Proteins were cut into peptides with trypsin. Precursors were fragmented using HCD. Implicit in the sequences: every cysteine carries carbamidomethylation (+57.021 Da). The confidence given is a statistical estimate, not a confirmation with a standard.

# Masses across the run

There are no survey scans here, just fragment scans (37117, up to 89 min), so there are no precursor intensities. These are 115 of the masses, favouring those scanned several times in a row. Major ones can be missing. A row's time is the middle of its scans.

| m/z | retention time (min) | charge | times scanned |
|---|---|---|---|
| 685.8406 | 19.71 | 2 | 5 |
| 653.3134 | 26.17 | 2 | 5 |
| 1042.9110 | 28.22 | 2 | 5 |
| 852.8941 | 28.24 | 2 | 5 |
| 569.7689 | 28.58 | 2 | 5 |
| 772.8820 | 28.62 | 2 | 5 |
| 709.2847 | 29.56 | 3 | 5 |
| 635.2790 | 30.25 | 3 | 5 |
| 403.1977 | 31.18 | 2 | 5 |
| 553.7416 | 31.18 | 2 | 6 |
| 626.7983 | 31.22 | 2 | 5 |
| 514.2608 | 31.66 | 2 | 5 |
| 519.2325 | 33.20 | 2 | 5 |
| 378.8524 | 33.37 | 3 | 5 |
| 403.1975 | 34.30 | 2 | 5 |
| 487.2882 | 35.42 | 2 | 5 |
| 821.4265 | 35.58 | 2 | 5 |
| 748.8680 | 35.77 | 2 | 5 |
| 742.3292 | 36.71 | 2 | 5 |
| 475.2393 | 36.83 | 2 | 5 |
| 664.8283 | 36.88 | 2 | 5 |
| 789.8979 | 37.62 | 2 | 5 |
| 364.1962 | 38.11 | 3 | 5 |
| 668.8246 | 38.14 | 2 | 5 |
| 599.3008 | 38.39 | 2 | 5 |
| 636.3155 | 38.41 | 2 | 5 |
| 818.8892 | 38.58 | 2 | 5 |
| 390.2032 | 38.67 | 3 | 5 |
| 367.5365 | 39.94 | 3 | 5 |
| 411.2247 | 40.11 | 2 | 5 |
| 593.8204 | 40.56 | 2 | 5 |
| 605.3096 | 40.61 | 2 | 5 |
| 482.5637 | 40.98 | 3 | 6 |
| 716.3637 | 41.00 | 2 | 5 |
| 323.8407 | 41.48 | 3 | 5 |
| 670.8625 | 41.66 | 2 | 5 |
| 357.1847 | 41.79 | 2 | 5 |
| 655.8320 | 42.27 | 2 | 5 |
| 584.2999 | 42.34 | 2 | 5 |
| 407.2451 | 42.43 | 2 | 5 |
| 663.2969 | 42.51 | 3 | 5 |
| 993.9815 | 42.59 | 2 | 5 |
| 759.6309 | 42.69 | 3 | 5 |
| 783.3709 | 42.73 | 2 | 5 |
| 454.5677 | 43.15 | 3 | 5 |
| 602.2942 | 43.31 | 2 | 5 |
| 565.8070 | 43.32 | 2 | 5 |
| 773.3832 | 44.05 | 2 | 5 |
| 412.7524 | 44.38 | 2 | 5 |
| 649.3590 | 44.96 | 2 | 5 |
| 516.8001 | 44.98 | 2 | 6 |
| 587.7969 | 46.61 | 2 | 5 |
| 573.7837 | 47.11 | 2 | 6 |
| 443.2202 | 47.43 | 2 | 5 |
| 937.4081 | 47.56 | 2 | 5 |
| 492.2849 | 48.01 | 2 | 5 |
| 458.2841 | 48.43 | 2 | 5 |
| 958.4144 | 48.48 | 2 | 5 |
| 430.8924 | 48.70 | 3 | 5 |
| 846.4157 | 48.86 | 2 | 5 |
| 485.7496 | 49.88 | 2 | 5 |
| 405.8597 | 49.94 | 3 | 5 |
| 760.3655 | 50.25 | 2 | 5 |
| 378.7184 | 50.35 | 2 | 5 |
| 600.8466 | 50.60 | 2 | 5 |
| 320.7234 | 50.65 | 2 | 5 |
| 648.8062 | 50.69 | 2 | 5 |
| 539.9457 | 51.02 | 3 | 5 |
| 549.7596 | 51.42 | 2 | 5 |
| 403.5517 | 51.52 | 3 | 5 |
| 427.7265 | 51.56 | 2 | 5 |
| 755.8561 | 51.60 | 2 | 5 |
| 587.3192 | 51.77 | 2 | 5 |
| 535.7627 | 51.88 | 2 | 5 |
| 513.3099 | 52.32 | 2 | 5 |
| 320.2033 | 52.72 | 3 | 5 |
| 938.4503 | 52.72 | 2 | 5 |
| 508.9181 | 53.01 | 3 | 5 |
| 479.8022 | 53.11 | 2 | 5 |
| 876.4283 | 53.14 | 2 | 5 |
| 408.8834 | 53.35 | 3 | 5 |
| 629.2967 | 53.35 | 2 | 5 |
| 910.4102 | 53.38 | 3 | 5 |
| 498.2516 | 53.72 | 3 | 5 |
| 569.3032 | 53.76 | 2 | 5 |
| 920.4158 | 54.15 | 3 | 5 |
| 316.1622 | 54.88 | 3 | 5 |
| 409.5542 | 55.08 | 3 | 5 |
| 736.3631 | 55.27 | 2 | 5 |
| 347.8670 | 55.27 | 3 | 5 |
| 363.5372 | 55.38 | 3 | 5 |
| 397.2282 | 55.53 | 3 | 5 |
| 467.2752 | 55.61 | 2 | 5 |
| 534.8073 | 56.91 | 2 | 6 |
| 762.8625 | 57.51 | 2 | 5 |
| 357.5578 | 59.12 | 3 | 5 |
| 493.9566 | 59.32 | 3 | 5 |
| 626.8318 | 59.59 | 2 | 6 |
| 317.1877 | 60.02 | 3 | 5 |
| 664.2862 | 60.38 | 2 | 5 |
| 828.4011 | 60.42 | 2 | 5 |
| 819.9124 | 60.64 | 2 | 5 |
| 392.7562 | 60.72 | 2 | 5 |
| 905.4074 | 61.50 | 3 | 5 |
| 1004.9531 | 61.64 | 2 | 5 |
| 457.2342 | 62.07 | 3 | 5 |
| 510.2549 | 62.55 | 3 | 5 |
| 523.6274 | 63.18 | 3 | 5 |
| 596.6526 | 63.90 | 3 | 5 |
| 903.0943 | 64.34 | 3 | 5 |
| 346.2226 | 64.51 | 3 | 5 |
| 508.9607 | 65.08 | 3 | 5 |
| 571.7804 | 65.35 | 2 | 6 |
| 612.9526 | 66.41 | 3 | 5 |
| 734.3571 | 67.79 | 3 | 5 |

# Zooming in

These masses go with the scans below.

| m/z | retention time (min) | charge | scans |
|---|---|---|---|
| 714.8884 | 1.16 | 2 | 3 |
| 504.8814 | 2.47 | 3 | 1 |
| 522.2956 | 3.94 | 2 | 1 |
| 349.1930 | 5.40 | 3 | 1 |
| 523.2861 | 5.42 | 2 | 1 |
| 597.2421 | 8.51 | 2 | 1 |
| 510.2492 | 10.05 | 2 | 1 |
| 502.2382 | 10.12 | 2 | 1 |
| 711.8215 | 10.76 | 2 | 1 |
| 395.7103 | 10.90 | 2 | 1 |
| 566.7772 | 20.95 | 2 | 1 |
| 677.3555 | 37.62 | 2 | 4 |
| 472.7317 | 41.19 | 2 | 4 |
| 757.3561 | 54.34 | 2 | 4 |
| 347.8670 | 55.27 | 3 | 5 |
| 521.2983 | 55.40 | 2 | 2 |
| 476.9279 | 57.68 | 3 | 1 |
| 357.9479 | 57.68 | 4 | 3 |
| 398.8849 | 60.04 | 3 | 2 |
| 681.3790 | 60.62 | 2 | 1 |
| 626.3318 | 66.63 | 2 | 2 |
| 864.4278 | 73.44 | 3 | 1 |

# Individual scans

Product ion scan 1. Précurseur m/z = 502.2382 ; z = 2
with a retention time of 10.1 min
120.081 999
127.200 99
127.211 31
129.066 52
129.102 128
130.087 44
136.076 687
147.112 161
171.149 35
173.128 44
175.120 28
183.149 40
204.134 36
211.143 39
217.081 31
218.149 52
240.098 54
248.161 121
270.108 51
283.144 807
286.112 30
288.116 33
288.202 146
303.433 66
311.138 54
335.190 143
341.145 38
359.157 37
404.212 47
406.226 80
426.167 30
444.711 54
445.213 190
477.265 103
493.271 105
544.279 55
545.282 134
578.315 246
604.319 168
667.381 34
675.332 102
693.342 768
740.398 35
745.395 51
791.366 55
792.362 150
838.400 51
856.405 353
Interpreted peaks:
mz,ion
120.081,imm F
129.102,y1-H2O
130.087,y1-NH3
136.076,imm Y
147.112,y1
217.081,internal-DT
248.161,y2
270.108,internal-DTA-H2O
283.144,a2
288.116,internal-DTA
311.138,b2
335.190,y3
359.157,internal-DTAA
406.226,y4
426.167,b3
477.265,y5
578.315,y6
675.332,y7-H2O
693.342,y7
838.400,y8-H2O
856.405,y8
Proposed sequence: FYDTAASTK
Estimated confidence: 0.99
Other contenders: none

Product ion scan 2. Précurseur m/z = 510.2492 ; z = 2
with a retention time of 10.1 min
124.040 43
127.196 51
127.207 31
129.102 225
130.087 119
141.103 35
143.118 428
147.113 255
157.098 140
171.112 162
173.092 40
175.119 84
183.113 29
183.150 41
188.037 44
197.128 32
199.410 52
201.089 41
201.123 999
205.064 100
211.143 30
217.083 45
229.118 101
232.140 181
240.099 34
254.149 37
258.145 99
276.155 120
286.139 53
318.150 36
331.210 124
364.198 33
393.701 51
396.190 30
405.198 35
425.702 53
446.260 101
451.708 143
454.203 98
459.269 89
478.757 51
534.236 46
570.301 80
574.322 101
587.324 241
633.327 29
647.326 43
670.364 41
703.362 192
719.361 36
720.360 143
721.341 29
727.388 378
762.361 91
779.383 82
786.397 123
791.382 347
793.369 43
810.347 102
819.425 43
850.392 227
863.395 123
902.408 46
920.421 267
Interpreted peaks:
mz,ion
129.102,a2
130.087,y1-NH3
147.113,y1
157.098,b2
258.145,b3
276.155,y2
405.198,y3
451.708,y8-H2O²⁺
534.236,y4
647.326,y5
863.395,y7
902.408,y8-H2O
920.421,y8
Proposed sequence: VGTDIEEEK
Estimated confidence: 0.99
Other contenders: none

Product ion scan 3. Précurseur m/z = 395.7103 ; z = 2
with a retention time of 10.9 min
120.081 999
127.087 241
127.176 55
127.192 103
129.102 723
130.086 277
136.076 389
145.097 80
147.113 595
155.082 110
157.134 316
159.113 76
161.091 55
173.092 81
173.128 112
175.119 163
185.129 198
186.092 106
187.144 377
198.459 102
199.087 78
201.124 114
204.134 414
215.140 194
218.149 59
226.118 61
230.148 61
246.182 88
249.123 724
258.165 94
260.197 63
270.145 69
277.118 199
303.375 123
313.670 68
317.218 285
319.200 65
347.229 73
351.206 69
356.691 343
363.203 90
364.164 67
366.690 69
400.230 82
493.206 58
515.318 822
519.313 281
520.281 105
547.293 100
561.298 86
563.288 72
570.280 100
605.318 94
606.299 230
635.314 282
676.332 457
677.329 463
Interpreted peaks:
mz,ion
129.102,y1-H2O
130.086,y1-NH3
147.113,y1
157.134,a2
185.129,b2
204.134,y2
364.164,y3
493.206,y4
606.299,y5
677.329,y6
Proposed sequence: IALECGK
Estimated confidence: 0.90
Other contenders: none

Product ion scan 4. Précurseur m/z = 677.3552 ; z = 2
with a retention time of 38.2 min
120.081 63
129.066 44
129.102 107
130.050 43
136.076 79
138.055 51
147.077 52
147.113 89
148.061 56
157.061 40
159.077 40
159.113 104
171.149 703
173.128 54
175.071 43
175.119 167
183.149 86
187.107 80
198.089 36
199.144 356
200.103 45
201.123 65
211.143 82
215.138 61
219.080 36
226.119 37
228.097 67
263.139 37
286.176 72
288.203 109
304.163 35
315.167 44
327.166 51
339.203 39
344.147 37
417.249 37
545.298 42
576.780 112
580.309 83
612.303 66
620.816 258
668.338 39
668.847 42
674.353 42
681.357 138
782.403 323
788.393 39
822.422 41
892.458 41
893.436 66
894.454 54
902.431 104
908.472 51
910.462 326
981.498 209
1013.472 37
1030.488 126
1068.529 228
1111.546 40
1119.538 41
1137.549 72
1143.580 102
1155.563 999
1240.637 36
Interpreted peaks:
mz,ion
136.076,imm Y
147.077,internal-SS-CO
157.061,internal-SS-H2O
159.077,internal-SA
159.113,internal-VS-CO
171.149,a2
175.071,internal-SS
175.119,y1
187.107,internal-VS
199.144,b2
200.103,internal-AQ
286.176,b3
288.203,y2
417.249,y3
580.309,y4
668.847,prec-NH3²⁺
681.357,y5
782.403,y6
892.458,y7-H2O
893.436,y7-NH3
910.462,y7
981.498,y8
1068.529,y9
1137.549,y10-H2O
1155.563,y10
Proposed sequence: VVSSAQTTYELR
Estimated confidence: 0.99
Other contenders: none

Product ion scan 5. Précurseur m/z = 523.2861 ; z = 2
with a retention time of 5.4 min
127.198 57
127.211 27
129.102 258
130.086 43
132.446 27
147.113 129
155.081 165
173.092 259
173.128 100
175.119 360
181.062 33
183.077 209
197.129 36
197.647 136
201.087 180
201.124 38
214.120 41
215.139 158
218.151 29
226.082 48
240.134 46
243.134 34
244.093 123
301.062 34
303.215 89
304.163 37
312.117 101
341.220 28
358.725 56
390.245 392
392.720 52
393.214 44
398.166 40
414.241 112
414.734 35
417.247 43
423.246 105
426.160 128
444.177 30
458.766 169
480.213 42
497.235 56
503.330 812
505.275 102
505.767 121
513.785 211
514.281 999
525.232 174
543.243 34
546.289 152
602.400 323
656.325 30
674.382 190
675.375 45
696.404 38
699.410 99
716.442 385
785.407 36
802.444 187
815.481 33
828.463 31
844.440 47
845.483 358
Interpreted peaks:
mz,ion
173.092,a2
173.128,internal-LS-CO
175.119,y1
183.077,b2-H2O
201.087,b2
201.124,internal-LS
214.120,internal-NV
226.082,internal-EN-H2O
244.093,internal-EN
303.215,y2
312.117,b3-H2O
358.725,y6²⁺
390.245,y3
414.241,y7-H2O²⁺
414.734,y7-NH3²⁺
423.246,y7²⁺
426.160,b4-H2O
444.177,b4
458.766,y8²⁺
503.330,y4
514.281,prec-H2O²⁺
525.232,b5-H2O
543.243,b5
602.400,y5
656.325,b6
699.410,y6-NH3
716.442,y6
828.463,y7-NH3
845.483,y7
Proposed sequence: EAENVLSKR
Estimated confidence: 0.99
Other contenders: none

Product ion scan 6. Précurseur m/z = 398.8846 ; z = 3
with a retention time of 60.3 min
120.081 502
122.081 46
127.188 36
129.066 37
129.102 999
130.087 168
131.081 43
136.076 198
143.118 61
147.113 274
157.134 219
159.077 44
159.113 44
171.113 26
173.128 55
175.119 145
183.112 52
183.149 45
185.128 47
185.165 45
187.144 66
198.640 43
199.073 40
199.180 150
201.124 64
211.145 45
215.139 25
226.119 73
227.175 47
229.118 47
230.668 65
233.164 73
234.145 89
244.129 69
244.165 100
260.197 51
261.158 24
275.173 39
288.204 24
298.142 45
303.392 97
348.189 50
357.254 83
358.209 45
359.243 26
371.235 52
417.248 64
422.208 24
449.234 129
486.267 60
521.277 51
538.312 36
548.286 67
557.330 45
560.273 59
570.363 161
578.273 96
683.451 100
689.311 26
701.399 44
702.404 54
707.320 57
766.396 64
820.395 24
Interpreted peaks:
mz,ion
120.081,imm F
129.102,y1-H2O
130.087,y1-NH3
147.113,y1
211.145,b2-NH3
234.145,y2
348.189,y3
358.209,b3-NH3
449.234,y4
548.286,y9²⁺
560.273,y5-H2O
578.273,y5
689.311,y6-H2O
707.320,y6
820.395,y7
Proposed sequence: VKFLEETNSK
Estimated confidence: 0.99
Other contenders: none

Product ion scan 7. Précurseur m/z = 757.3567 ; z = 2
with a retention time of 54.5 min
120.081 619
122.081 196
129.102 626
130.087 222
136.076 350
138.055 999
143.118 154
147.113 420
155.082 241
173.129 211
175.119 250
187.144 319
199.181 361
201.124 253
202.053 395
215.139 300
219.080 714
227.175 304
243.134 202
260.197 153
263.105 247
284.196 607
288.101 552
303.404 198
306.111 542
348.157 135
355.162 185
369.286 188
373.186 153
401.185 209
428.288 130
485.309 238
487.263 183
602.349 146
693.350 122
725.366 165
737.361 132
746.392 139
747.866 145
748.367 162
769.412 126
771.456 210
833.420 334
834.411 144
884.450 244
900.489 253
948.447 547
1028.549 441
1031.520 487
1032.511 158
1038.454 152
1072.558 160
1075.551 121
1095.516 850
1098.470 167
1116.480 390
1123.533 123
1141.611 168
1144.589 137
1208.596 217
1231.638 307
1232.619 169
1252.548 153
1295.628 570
Interpreted peaks:
mz,ion
120.081,imm F
129.102,y1-H2O
130.087,y1-NH3
147.113,y1
155.082,b2-CH4SO
219.080,b2
260.197,y2
288.101,b3-H2O
306.111,b3
348.157,internal-M(ox)SL
401.185,b4-H2O
428.288,y4
485.309,y5
746.392,y7
833.420,y8
884.450,y9-CH4SO
948.447,y9
1031.520,y10-CH4SO
1095.516,y10
1208.596,y11
1231.638,y12-CH4SO
1295.628,y12
Proposed sequence: AM(ox)SLFDSNM(ox)GPALK
Estimated confidence: 0.99
Other contenders: none

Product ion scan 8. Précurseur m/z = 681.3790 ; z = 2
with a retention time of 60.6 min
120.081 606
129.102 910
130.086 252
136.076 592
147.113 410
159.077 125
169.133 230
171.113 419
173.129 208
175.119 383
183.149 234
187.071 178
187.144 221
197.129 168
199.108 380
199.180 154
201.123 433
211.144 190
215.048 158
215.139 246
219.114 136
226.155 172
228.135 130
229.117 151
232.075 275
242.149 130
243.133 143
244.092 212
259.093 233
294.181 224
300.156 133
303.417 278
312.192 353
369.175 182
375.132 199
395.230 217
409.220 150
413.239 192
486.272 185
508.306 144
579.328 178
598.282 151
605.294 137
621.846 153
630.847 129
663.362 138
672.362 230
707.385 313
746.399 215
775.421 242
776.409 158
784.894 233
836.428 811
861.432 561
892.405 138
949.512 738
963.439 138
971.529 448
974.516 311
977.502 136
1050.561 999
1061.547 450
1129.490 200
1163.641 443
Interpreted peaks:
mz,ion
136.076,imm Y
171.113,a2
175.119,y1
199.108,b2
294.181,b3-H2O
312.192,b3
395.230,b4-H2O
409.220,y3
413.239,b4
579.328,y5
621.846,y11-H2O²⁺
630.847,y11²⁺
707.385,y6
836.428,y7
949.512,y8
1050.561,y9
1163.641,y10
Proposed sequence: TPLTIEQAVYAR
Estimated confidence: 0.99
Other contenders: none

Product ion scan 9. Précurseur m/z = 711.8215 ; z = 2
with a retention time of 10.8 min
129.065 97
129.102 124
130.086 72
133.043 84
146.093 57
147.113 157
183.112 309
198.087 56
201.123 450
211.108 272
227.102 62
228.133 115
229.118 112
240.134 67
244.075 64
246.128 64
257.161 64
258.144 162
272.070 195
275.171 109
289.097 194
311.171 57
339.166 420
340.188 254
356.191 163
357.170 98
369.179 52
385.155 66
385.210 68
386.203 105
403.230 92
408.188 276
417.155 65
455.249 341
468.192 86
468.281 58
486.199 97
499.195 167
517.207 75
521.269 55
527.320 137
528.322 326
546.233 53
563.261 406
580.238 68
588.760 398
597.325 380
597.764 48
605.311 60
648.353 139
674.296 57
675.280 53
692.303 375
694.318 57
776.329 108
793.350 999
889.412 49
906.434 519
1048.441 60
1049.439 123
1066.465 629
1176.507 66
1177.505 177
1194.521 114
Interpreted peaks:
mz,ion
129.102,y1-H2O
130.086,y1-NH3
133.043,imm C(cam)
147.113,y1
201.123,a2
211.108,b2-H2O
228.133,internal-VQ
229.118,b2
257.161,y2-H2O
258.144,y2-NH3
275.171,y2
289.097,internal-QC
339.166,b3-H2O
386.203,y3-NH3
403.230,y3
417.155,internal-CQQ
499.195,b4-H2O
517.207,b4
546.233,y4-NH3
563.261,y4
588.760,y9-H2O²⁺
597.764,y9²⁺
674.296,y5-H2O
675.280,y5-NH3
692.303,y5
776.329,y6-NH3
793.350,y6
889.412,y7-NH3
906.434,y7
1049.439,y8-NH3
1066.465,y8
1176.507,y9-H2O
1177.505,y9-NH3
1194.521,y9
Proposed sequence: EVQCLTECQQK
Estimated confidence: 0.99
Other contenders: none

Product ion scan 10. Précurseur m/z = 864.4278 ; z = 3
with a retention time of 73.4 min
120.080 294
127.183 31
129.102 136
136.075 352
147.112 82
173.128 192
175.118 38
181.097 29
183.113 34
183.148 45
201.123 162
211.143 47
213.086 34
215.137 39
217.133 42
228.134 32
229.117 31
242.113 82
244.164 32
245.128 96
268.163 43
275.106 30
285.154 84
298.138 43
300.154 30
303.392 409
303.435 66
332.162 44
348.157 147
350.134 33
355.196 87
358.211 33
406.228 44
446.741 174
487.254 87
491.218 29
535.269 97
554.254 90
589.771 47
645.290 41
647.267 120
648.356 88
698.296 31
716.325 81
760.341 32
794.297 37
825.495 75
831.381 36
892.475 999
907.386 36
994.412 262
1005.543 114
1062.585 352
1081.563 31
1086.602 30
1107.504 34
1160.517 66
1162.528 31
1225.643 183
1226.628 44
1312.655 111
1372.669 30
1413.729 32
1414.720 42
Interpreted peaks:
mz,ion
120.080,imm F
129.102,y1-H2O
136.075,imm Y
147.112,y1
173.128,a2
183.113,b2-H2O
183.148,internal-IP-CO
201.123,b2
211.143,internal-IP
217.133,internal-PF-CO
229.117,internal-DL
245.128,internal-PF
268.163,internal-GIP
298.138,internal-PAE
300.154,internal-DLA
348.157,b3
350.134,internal-AYD
358.211,internal-IPF
406.228,y4
446.741,y8²⁺
487.254,internal-PFIE
535.269,y5
645.290,b6
647.267,internal-PAEAYD
648.356,y6
716.325,b7
892.475,y8
994.412,b9
1062.585,y10
1107.504,b10
1160.517,b11-H2O
1225.643,y11
1413.729,y13
Proposed sequence: TVM(ox)PAEAYDLATSYGIPFIETSAK
Estimated confidence: 0.99
Other contenders: none

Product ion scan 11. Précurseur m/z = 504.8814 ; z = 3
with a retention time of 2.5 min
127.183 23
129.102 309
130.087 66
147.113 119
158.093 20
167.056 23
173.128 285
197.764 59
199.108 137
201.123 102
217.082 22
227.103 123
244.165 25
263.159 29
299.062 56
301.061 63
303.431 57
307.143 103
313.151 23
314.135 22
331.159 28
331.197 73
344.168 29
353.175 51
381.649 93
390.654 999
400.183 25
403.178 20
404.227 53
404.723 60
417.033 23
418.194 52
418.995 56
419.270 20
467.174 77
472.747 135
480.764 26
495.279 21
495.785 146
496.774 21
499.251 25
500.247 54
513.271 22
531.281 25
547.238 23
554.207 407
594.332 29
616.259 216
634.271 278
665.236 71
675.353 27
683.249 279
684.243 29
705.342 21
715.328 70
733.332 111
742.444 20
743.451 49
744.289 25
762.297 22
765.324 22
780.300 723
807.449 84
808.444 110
Interpreted peaks:
mz,ion
129.102,y1-H2O
130.087,y1-NH3
147.113,y1
199.108,internal-PE-CO
217.082,internal-SE
227.103,internal-PE
307.143,y2
313.151,b3-H2O
314.135,b3-NH3
331.159,b3
381.649,y6-H2O²⁺
390.654,y6²⁺
400.183,b4-H2O
418.194,b4
467.174,y3
547.238,b5
554.207,y4
616.259,b6-H2O
634.271,b6
665.236,y5-H2O
683.249,y5
705.342,a7
715.328,b7-H2O
733.332,b7
762.297,y6-H2O
780.300,y6
Proposed sequence: SDKSESVPESCCK
Estimated confidence: 0.99
Other contenders: none

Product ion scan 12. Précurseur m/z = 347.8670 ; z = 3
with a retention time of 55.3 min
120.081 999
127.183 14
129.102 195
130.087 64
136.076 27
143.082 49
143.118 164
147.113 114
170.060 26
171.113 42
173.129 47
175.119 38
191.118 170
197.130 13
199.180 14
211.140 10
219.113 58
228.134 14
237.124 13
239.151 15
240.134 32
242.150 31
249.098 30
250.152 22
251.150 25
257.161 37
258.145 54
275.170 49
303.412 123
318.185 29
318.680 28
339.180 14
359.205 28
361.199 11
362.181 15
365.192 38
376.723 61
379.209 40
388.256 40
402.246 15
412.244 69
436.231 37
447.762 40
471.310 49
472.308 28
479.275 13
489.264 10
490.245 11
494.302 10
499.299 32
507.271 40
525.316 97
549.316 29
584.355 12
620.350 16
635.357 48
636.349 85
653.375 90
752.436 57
Interpreted peaks:
mz,ion
120.081,imm F
129.102,y1-H2O
130.087,y1-NH3
143.082,internal-AA
143.118,internal-AV-CO
147.113,y1
171.113,internal-AV
191.118,a2
219.113,b2
228.134,internal-VQ
242.150,internal-IQ
251.150,internal-HI
257.161,y2-H2O
258.145,y2-NH3
275.170,y2
318.680,y5-NH3²⁺
365.192,internal-VQH
376.723,y6²⁺
379.209,internal-QHI
388.256,y3
412.244,y7²⁺
436.231,internal-AVQH
447.762,y8²⁺
507.271,internal-QHIQ
525.316,y4
636.349,y5-NH3
653.375,y5
752.436,y6
Proposed sequence: FAAVQHIQK
Estimated confidence: 0.99
Other contenders: none

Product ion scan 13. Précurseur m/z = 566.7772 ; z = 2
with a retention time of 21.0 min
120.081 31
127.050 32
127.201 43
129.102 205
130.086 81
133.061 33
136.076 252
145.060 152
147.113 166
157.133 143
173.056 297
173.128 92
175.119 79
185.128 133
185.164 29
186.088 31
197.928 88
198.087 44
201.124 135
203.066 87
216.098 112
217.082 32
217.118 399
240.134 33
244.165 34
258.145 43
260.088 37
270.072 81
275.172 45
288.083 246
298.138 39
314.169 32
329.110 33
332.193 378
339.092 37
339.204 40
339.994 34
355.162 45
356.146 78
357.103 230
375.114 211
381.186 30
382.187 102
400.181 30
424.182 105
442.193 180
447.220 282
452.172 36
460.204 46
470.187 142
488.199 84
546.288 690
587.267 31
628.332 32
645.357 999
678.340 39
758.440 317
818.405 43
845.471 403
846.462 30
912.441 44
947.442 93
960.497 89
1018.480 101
Interpreted peaks:
mz,ion
129.102,y1-H2O
130.086,y1-NH3
145.060,a2
147.113,y1
173.056,b2
173.128,internal-SL-CO
186.088,internal-GQ
201.124,internal-SL
203.066,internal-DS
258.145,y2-NH3
260.088,a3
270.072,b3-H2O
275.172,y2
288.083,b3
314.169,internal-VVD
332.193,y3
357.103,b4-H2O
375.114,b4
400.181,internal-VDGQ
447.220,y4
460.204,a5
470.187,b5-H2O
488.199,b5
546.288,y5
587.267,b6
628.332,y6-NH3
645.357,y6
758.440,y7
845.471,y8
960.497,y9
Proposed sequence: DGDSLVVDGQK
Estimated confidence: 0.99
Other contenders: none

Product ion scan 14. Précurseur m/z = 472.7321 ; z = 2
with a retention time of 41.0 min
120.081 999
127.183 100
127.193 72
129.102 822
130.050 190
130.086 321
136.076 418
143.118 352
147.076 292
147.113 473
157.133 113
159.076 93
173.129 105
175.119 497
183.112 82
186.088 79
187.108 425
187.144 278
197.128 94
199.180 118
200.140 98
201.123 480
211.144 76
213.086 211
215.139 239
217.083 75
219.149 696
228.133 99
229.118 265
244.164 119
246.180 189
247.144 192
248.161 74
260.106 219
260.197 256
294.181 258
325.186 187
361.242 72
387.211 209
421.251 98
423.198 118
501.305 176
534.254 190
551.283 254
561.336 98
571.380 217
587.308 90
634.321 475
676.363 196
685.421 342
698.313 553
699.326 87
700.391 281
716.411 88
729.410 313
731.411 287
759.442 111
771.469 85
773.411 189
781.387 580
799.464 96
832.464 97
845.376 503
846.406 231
Interpreted peaks:
mz,ion
120.081,imm F
129.102,y1-H2O
130.086,y1-NH3
147.113,y1
219.149,a2
247.144,b2
294.181,y2
423.198,y6²⁺
534.254,y4-NH3
551.283,y4
634.321,y5-CH4SO
698.313,y5
781.387,y6-CH4SO
Proposed sequence: VFM(ox)QEFK
Estimated confidence: 0.90
Other contenders: none

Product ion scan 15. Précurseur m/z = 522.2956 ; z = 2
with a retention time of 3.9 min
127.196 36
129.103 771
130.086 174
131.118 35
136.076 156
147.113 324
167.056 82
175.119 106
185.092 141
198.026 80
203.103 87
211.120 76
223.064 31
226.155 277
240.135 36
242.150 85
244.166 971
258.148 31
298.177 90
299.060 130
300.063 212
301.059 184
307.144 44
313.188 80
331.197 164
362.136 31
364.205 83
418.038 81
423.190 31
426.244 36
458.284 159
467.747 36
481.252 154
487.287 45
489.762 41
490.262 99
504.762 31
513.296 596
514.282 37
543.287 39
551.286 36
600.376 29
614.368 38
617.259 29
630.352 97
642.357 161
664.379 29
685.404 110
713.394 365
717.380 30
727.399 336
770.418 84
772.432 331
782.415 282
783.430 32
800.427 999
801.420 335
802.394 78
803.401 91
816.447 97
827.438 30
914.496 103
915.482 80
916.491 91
Interpreted peaks:
mz,ion
129.103,y1-H2O
130.086,y1-NH3
147.113,y1
185.092,internal-SP
211.120,b2-NH3
226.155,y2-H2O
242.150,y5-H2O²⁺
244.166,y2
313.188,y3-H2O
331.197,y3
513.296,prec-H2O²⁺
543.287,b5
642.357,b6
685.404,a7
713.394,b7
717.380,y7
772.432,a8
782.415,b8-H2O
800.427,b8
816.447,y8
Proposed sequence: ARVESVASPK
Estimated confidence: 0.99
Other contenders: none

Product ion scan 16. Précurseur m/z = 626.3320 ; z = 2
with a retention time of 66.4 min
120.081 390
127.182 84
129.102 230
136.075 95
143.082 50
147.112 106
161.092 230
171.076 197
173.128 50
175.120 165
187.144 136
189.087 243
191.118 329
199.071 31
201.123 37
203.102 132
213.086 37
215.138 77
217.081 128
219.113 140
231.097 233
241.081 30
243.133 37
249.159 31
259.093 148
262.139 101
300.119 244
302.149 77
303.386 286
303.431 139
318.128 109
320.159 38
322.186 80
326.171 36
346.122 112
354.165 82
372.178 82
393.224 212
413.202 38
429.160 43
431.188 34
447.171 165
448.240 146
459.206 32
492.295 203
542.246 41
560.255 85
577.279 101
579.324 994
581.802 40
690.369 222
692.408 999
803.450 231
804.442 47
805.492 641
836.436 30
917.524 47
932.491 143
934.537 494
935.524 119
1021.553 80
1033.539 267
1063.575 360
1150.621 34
Interpreted peaks:
mz,ion
120.081,imm F
161.092,a2
171.076,b2-H2O
173.128,internal-LS-CO
175.120,y1
189.087,b2
191.118,internal-AF-CO
199.071,internal-SE-H2O
201.123,internal-LS
215.138,internal-EL-CO
217.081,internal-SE
219.113,internal-AF
231.097,internal-EE-CO
241.081,internal-EE-H2O
243.133,internal-EL
259.093,internal-EE
300.119,b3-H2O
318.128,b3
322.186,y2
346.122,internal-SEE
354.165,internal-EEL-H2O
372.178,internal-EEL
393.224,y3
429.160,b4-H2O
447.171,b4
459.206,internal-SEEL
492.295,y4
542.246,b5-H2O
560.255,b5
579.324,y5
692.408,y6
805.492,y7
934.537,y8
1063.575,y9
1150.621,y10
Proposed sequence: TSEELLSVAFR
Estimated confidence: 0.99
Other contenders: none

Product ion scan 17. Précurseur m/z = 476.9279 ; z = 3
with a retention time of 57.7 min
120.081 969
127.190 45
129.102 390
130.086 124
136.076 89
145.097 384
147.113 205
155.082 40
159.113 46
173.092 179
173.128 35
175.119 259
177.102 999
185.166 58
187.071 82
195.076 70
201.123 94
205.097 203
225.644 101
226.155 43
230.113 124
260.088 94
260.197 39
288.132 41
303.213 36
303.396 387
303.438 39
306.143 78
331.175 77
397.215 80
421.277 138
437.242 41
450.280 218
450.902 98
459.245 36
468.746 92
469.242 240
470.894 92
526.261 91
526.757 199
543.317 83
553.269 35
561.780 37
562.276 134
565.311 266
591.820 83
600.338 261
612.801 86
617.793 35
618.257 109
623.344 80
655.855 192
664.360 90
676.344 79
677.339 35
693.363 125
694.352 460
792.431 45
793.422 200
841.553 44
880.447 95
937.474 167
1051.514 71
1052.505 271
Interpreted peaks:
mz,ion
129.102,y1-H2O
130.086,y1-NH3
147.113,y1
230.113,b2
260.197,y2
421.277,y7²⁺
526.757,b9-H2O²⁺
543.317,y9²⁺
591.820,y10-NH3²⁺
600.338,y10²⁺
655.855,y11-NH3²⁺
664.360,y11²⁺
841.553,y7
1052.505,b9-H2O
Proposed sequence: TQNDEPKKEVIK
Estimated confidence: 0.99
Other contenders: none

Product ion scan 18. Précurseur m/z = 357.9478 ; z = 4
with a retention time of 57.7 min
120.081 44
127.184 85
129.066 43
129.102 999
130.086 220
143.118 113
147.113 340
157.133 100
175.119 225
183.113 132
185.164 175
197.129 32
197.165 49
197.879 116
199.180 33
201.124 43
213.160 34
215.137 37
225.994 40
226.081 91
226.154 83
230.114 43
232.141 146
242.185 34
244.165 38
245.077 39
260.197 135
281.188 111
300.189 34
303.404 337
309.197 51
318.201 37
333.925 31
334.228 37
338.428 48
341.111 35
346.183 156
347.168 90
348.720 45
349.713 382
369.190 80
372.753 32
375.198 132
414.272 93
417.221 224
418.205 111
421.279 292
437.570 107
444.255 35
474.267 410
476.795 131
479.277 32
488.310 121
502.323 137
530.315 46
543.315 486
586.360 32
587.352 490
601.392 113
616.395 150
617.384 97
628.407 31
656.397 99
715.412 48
The same neutral mass as scan 17, at another charge and at about the same time. Shared peaks include that scan's b2, y1, y2, y7²⁺ and y9²⁺.
Interpreted peaks:
mz,ion
129.102,y1-H2O
130.086,y1-NH3
147.113,y1
230.114,b2
242.185,y2-H2O
260.197,y2
281.188,y7³⁺
300.189,y5-NH3²⁺
372.753,y6²⁺
421.279,y7²⁺
476.795,y8-H2O²⁺
488.310,y4
543.315,y9²⁺
Proposed sequence: TQNDEPKKEVIK
Estimated confidence: 0.99
Other contenders: none

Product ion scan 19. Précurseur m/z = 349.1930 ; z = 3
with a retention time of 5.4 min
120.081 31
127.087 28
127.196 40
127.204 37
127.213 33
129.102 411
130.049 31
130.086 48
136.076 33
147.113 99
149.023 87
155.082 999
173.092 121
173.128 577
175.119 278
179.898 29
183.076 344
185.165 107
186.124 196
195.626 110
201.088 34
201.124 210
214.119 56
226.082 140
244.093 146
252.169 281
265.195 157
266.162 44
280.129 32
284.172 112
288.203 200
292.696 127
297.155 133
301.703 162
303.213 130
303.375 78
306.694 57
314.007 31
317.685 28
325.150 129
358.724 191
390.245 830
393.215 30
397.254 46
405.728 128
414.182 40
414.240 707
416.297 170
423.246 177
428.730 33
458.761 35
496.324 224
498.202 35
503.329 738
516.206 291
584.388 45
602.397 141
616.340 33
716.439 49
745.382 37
The same neutral mass as scan 5, at another charge and at about the same time. The peaks in common include scan 5's y2, y3, y4, y5, y6, y6²⁺, y7²⁺ and y8²⁺.
Interpreted peaks:
mz,ion
173.092,a2
173.128,internal-LS-CO
175.119,y1
183.076,b2-H2O
186.124,internal-NV-CO
195.626,y3²⁺
201.088,b2
201.124,internal-LS
214.119,internal-NV
226.082,internal-EN-H2O
244.093,internal-EN
252.169,y4²⁺
292.696,y5-H2O²⁺
301.703,y5²⁺
303.213,y2
358.724,y6²⁺
390.245,y3
414.240,y7-H2O²⁺
423.246,y7²⁺
458.761,y8²⁺
503.329,y4
584.388,y5-H2O
602.397,y5
716.439,y6
Proposed sequence: EAENVLSKR
Estimated confidence: 0.99
Other contenders: none

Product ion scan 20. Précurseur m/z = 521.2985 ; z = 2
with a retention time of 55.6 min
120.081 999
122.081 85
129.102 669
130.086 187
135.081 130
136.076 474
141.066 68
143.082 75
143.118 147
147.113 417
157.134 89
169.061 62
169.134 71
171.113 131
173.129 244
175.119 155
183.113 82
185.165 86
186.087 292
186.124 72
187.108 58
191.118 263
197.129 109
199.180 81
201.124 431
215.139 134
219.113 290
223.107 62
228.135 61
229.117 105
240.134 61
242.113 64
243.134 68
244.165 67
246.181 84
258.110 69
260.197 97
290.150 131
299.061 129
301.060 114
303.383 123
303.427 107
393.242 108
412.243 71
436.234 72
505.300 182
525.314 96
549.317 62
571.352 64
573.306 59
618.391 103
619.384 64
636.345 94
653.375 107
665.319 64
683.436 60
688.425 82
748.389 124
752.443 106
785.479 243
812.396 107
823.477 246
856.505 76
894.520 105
The same neutral mass as scan 12, at another charge and at about the same time. The peaks in common include that scan's b2, y1, y4, y5, y6 and y7²⁺.
Interpreted peaks:
mz,ion
120.081,imm F
129.102,y1-H2O
130.086,y1-NH3
147.113,y1
191.118,a2
219.113,b2
290.150,b3
412.243,y7²⁺
436.234,internal-AVQH
525.314,y4
636.345,y5-NH3
653.375,y5
752.443,y6
823.477,y7
894.520,y8
Proposed sequence: FAAVQHIQK
Estimated confidence: 0.98
Other contenders: none

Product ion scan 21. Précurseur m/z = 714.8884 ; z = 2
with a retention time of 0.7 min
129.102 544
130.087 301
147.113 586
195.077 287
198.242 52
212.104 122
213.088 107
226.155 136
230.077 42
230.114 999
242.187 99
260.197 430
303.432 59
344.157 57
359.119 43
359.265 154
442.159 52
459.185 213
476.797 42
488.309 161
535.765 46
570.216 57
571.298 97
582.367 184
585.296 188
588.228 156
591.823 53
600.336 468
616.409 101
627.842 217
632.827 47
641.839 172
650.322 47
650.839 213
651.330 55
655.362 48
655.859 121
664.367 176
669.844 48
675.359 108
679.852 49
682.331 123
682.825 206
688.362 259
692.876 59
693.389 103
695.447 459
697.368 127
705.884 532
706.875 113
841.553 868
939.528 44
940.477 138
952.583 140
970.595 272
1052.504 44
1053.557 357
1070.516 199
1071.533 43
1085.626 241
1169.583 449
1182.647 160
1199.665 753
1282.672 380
The same neutral mass as scan 18, at another charge, but 57 min earlier. Recurring here: scan 18's b2, y1, y2 and y4.
Interpreted peaks:
mz,ion
129.102,y1-H2O
130.087,y1-NH3
147.113,y1
212.104,b2-H2O
213.088,b2-NH3
226.155,internal-PK
230.077,internal-ND
230.114,b2
242.187,y2-H2O
260.197,y2
344.157,b3
359.119,internal-NDE
359.265,y3
442.159,b4-NH3
459.185,b4
476.797,y8-H2O²⁺
488.309,y4
535.765,b9²⁺
570.216,b5-H2O
582.367,internal-PKKEV
585.296,b10²⁺
588.228,b5
591.823,y10-NH3²⁺
600.336,y10²⁺
616.409,y5
632.827,b11-H2O²⁺
641.839,b11²⁺
655.362,y11-H2O²⁺
655.859,y11-NH3²⁺
664.367,y11²⁺
695.447,internal-PKKEVI
705.884,prec-H2O²⁺
841.553,y7
952.583,y8-H2O
970.595,y8
1052.504,b9-H2O
1070.516,b9
1085.626,y9
1169.583,b10
1182.647,y10-NH3
1199.665,y10
1282.672,b11
Proposed sequence: TQNDEPKKEVIK
Estimated confidence: 0.99
Other contenders: none

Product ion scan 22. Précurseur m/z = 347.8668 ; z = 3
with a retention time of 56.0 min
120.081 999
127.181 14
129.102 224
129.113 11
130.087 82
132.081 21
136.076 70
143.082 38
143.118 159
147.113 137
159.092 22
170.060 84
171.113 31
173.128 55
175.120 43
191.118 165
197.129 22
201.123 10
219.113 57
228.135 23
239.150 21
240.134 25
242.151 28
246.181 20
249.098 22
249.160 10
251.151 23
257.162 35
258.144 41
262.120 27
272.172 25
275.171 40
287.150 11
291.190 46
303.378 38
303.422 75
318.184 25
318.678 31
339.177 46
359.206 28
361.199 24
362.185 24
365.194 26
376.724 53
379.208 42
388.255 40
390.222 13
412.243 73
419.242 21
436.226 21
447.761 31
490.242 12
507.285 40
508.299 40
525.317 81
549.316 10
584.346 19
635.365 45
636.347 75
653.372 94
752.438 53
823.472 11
Same precursor as scan 12. Recurring here: that scan's y2, y3, y4, y5, y6, y6²⁺, y7²⁺ and y8²⁺.
Interpreted peaks:
mz,ion
120.081,imm F
129.102,y1-H2O
130.087,y1-NH3
143.082,internal-AA
143.118,internal-AV-CO
147.113,y1
171.113,internal-AV
191.118,a2
219.113,b2
228.135,internal-VQ
242.151,internal-IQ
251.151,internal-HI
257.162,y2-H2O
258.144,y2-NH3
275.171,y2
318.678,y5-NH3²⁺
365.194,internal-VQH
376.724,y6²⁺
379.208,internal-QHI
388.255,y3
412.243,y7²⁺
447.761,y8²⁺
525.317,y4
636.347,y5-NH3
653.372,y5
752.438,y6
823.472,y7
Proposed sequence: FAAVQHIQK
Estimated confidence: 0.99
Other contenders: none

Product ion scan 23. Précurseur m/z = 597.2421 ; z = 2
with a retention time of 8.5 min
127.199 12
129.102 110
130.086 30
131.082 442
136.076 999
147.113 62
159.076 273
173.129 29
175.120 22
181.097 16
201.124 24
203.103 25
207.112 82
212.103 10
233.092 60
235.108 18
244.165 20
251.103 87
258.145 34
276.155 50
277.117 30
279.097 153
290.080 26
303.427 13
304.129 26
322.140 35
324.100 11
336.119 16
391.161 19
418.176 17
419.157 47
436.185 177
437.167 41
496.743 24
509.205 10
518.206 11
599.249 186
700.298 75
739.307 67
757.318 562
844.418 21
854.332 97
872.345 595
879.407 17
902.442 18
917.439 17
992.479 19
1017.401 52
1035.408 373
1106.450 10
Interpreted peaks:
mz,ion
129.102,y1-H2O
130.086,y1-NH3
131.082,a2
136.076,imm Y
147.113,y1
159.076,b2
207.112,internal-AY-CO
235.108,internal-AY
251.103,internal-YD-CO
258.145,y2-H2O
276.155,y2
279.097,internal-YD
290.080,internal-CE
304.129,b3-H2O
322.140,b3
324.100,internal-YC
336.119,internal-YDG
418.176,y3-H2O
419.157,b4-H2O
436.185,y3
437.167,b4
509.205,y8-H2O²⁺
518.206,y8²⁺
599.249,y4
700.298,y5
739.307,y6-H2O
757.318,y6
854.332,y7-H2O
872.345,y7
1017.401,y8-H2O
1035.408,y8
1106.450,y9
Proposed sequence: SAYDGTYCEK
Estimated confidence: 0.99
Other contenders: none

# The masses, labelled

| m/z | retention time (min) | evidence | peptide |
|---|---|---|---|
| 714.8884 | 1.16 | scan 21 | TQNDEPKKEVIK |
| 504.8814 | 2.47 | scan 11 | SDKSESVPESCCK |
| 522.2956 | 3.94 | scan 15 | ARVESVASPK |
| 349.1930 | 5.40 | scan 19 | EAENVLSKR |
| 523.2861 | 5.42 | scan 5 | EAENVLSKR |
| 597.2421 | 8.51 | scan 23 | SAYDGTYCEK |
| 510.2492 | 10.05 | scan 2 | VGTDIEEEK |
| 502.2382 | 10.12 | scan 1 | FYDTAASTK |
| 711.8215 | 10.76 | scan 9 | EVQCLTECQQK |
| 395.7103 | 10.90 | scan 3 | IALECGK |
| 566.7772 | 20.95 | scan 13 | DGDSLVVDGQK |
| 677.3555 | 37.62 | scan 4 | VVSSAQTTYELR |
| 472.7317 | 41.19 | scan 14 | VFM(ox)QEFK |
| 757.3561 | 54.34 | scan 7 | AM(ox)SLFDSNM(ox)GPALK |
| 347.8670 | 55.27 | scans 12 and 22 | FAAVQHIQK |
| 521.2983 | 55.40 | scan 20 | FAAVQHIQK |
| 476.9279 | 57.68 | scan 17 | TQNDEPKKEVIK |
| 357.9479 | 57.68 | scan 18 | TQNDEPKKEVIK |
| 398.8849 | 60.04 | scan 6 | VKFLEETNSK |
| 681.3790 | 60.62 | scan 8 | TPLTIEQAVYAR |
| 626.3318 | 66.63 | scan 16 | TSEELLSVAFR |
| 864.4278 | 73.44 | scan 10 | TVM(ox)PAEAYDLATSYGIPFIETSAK |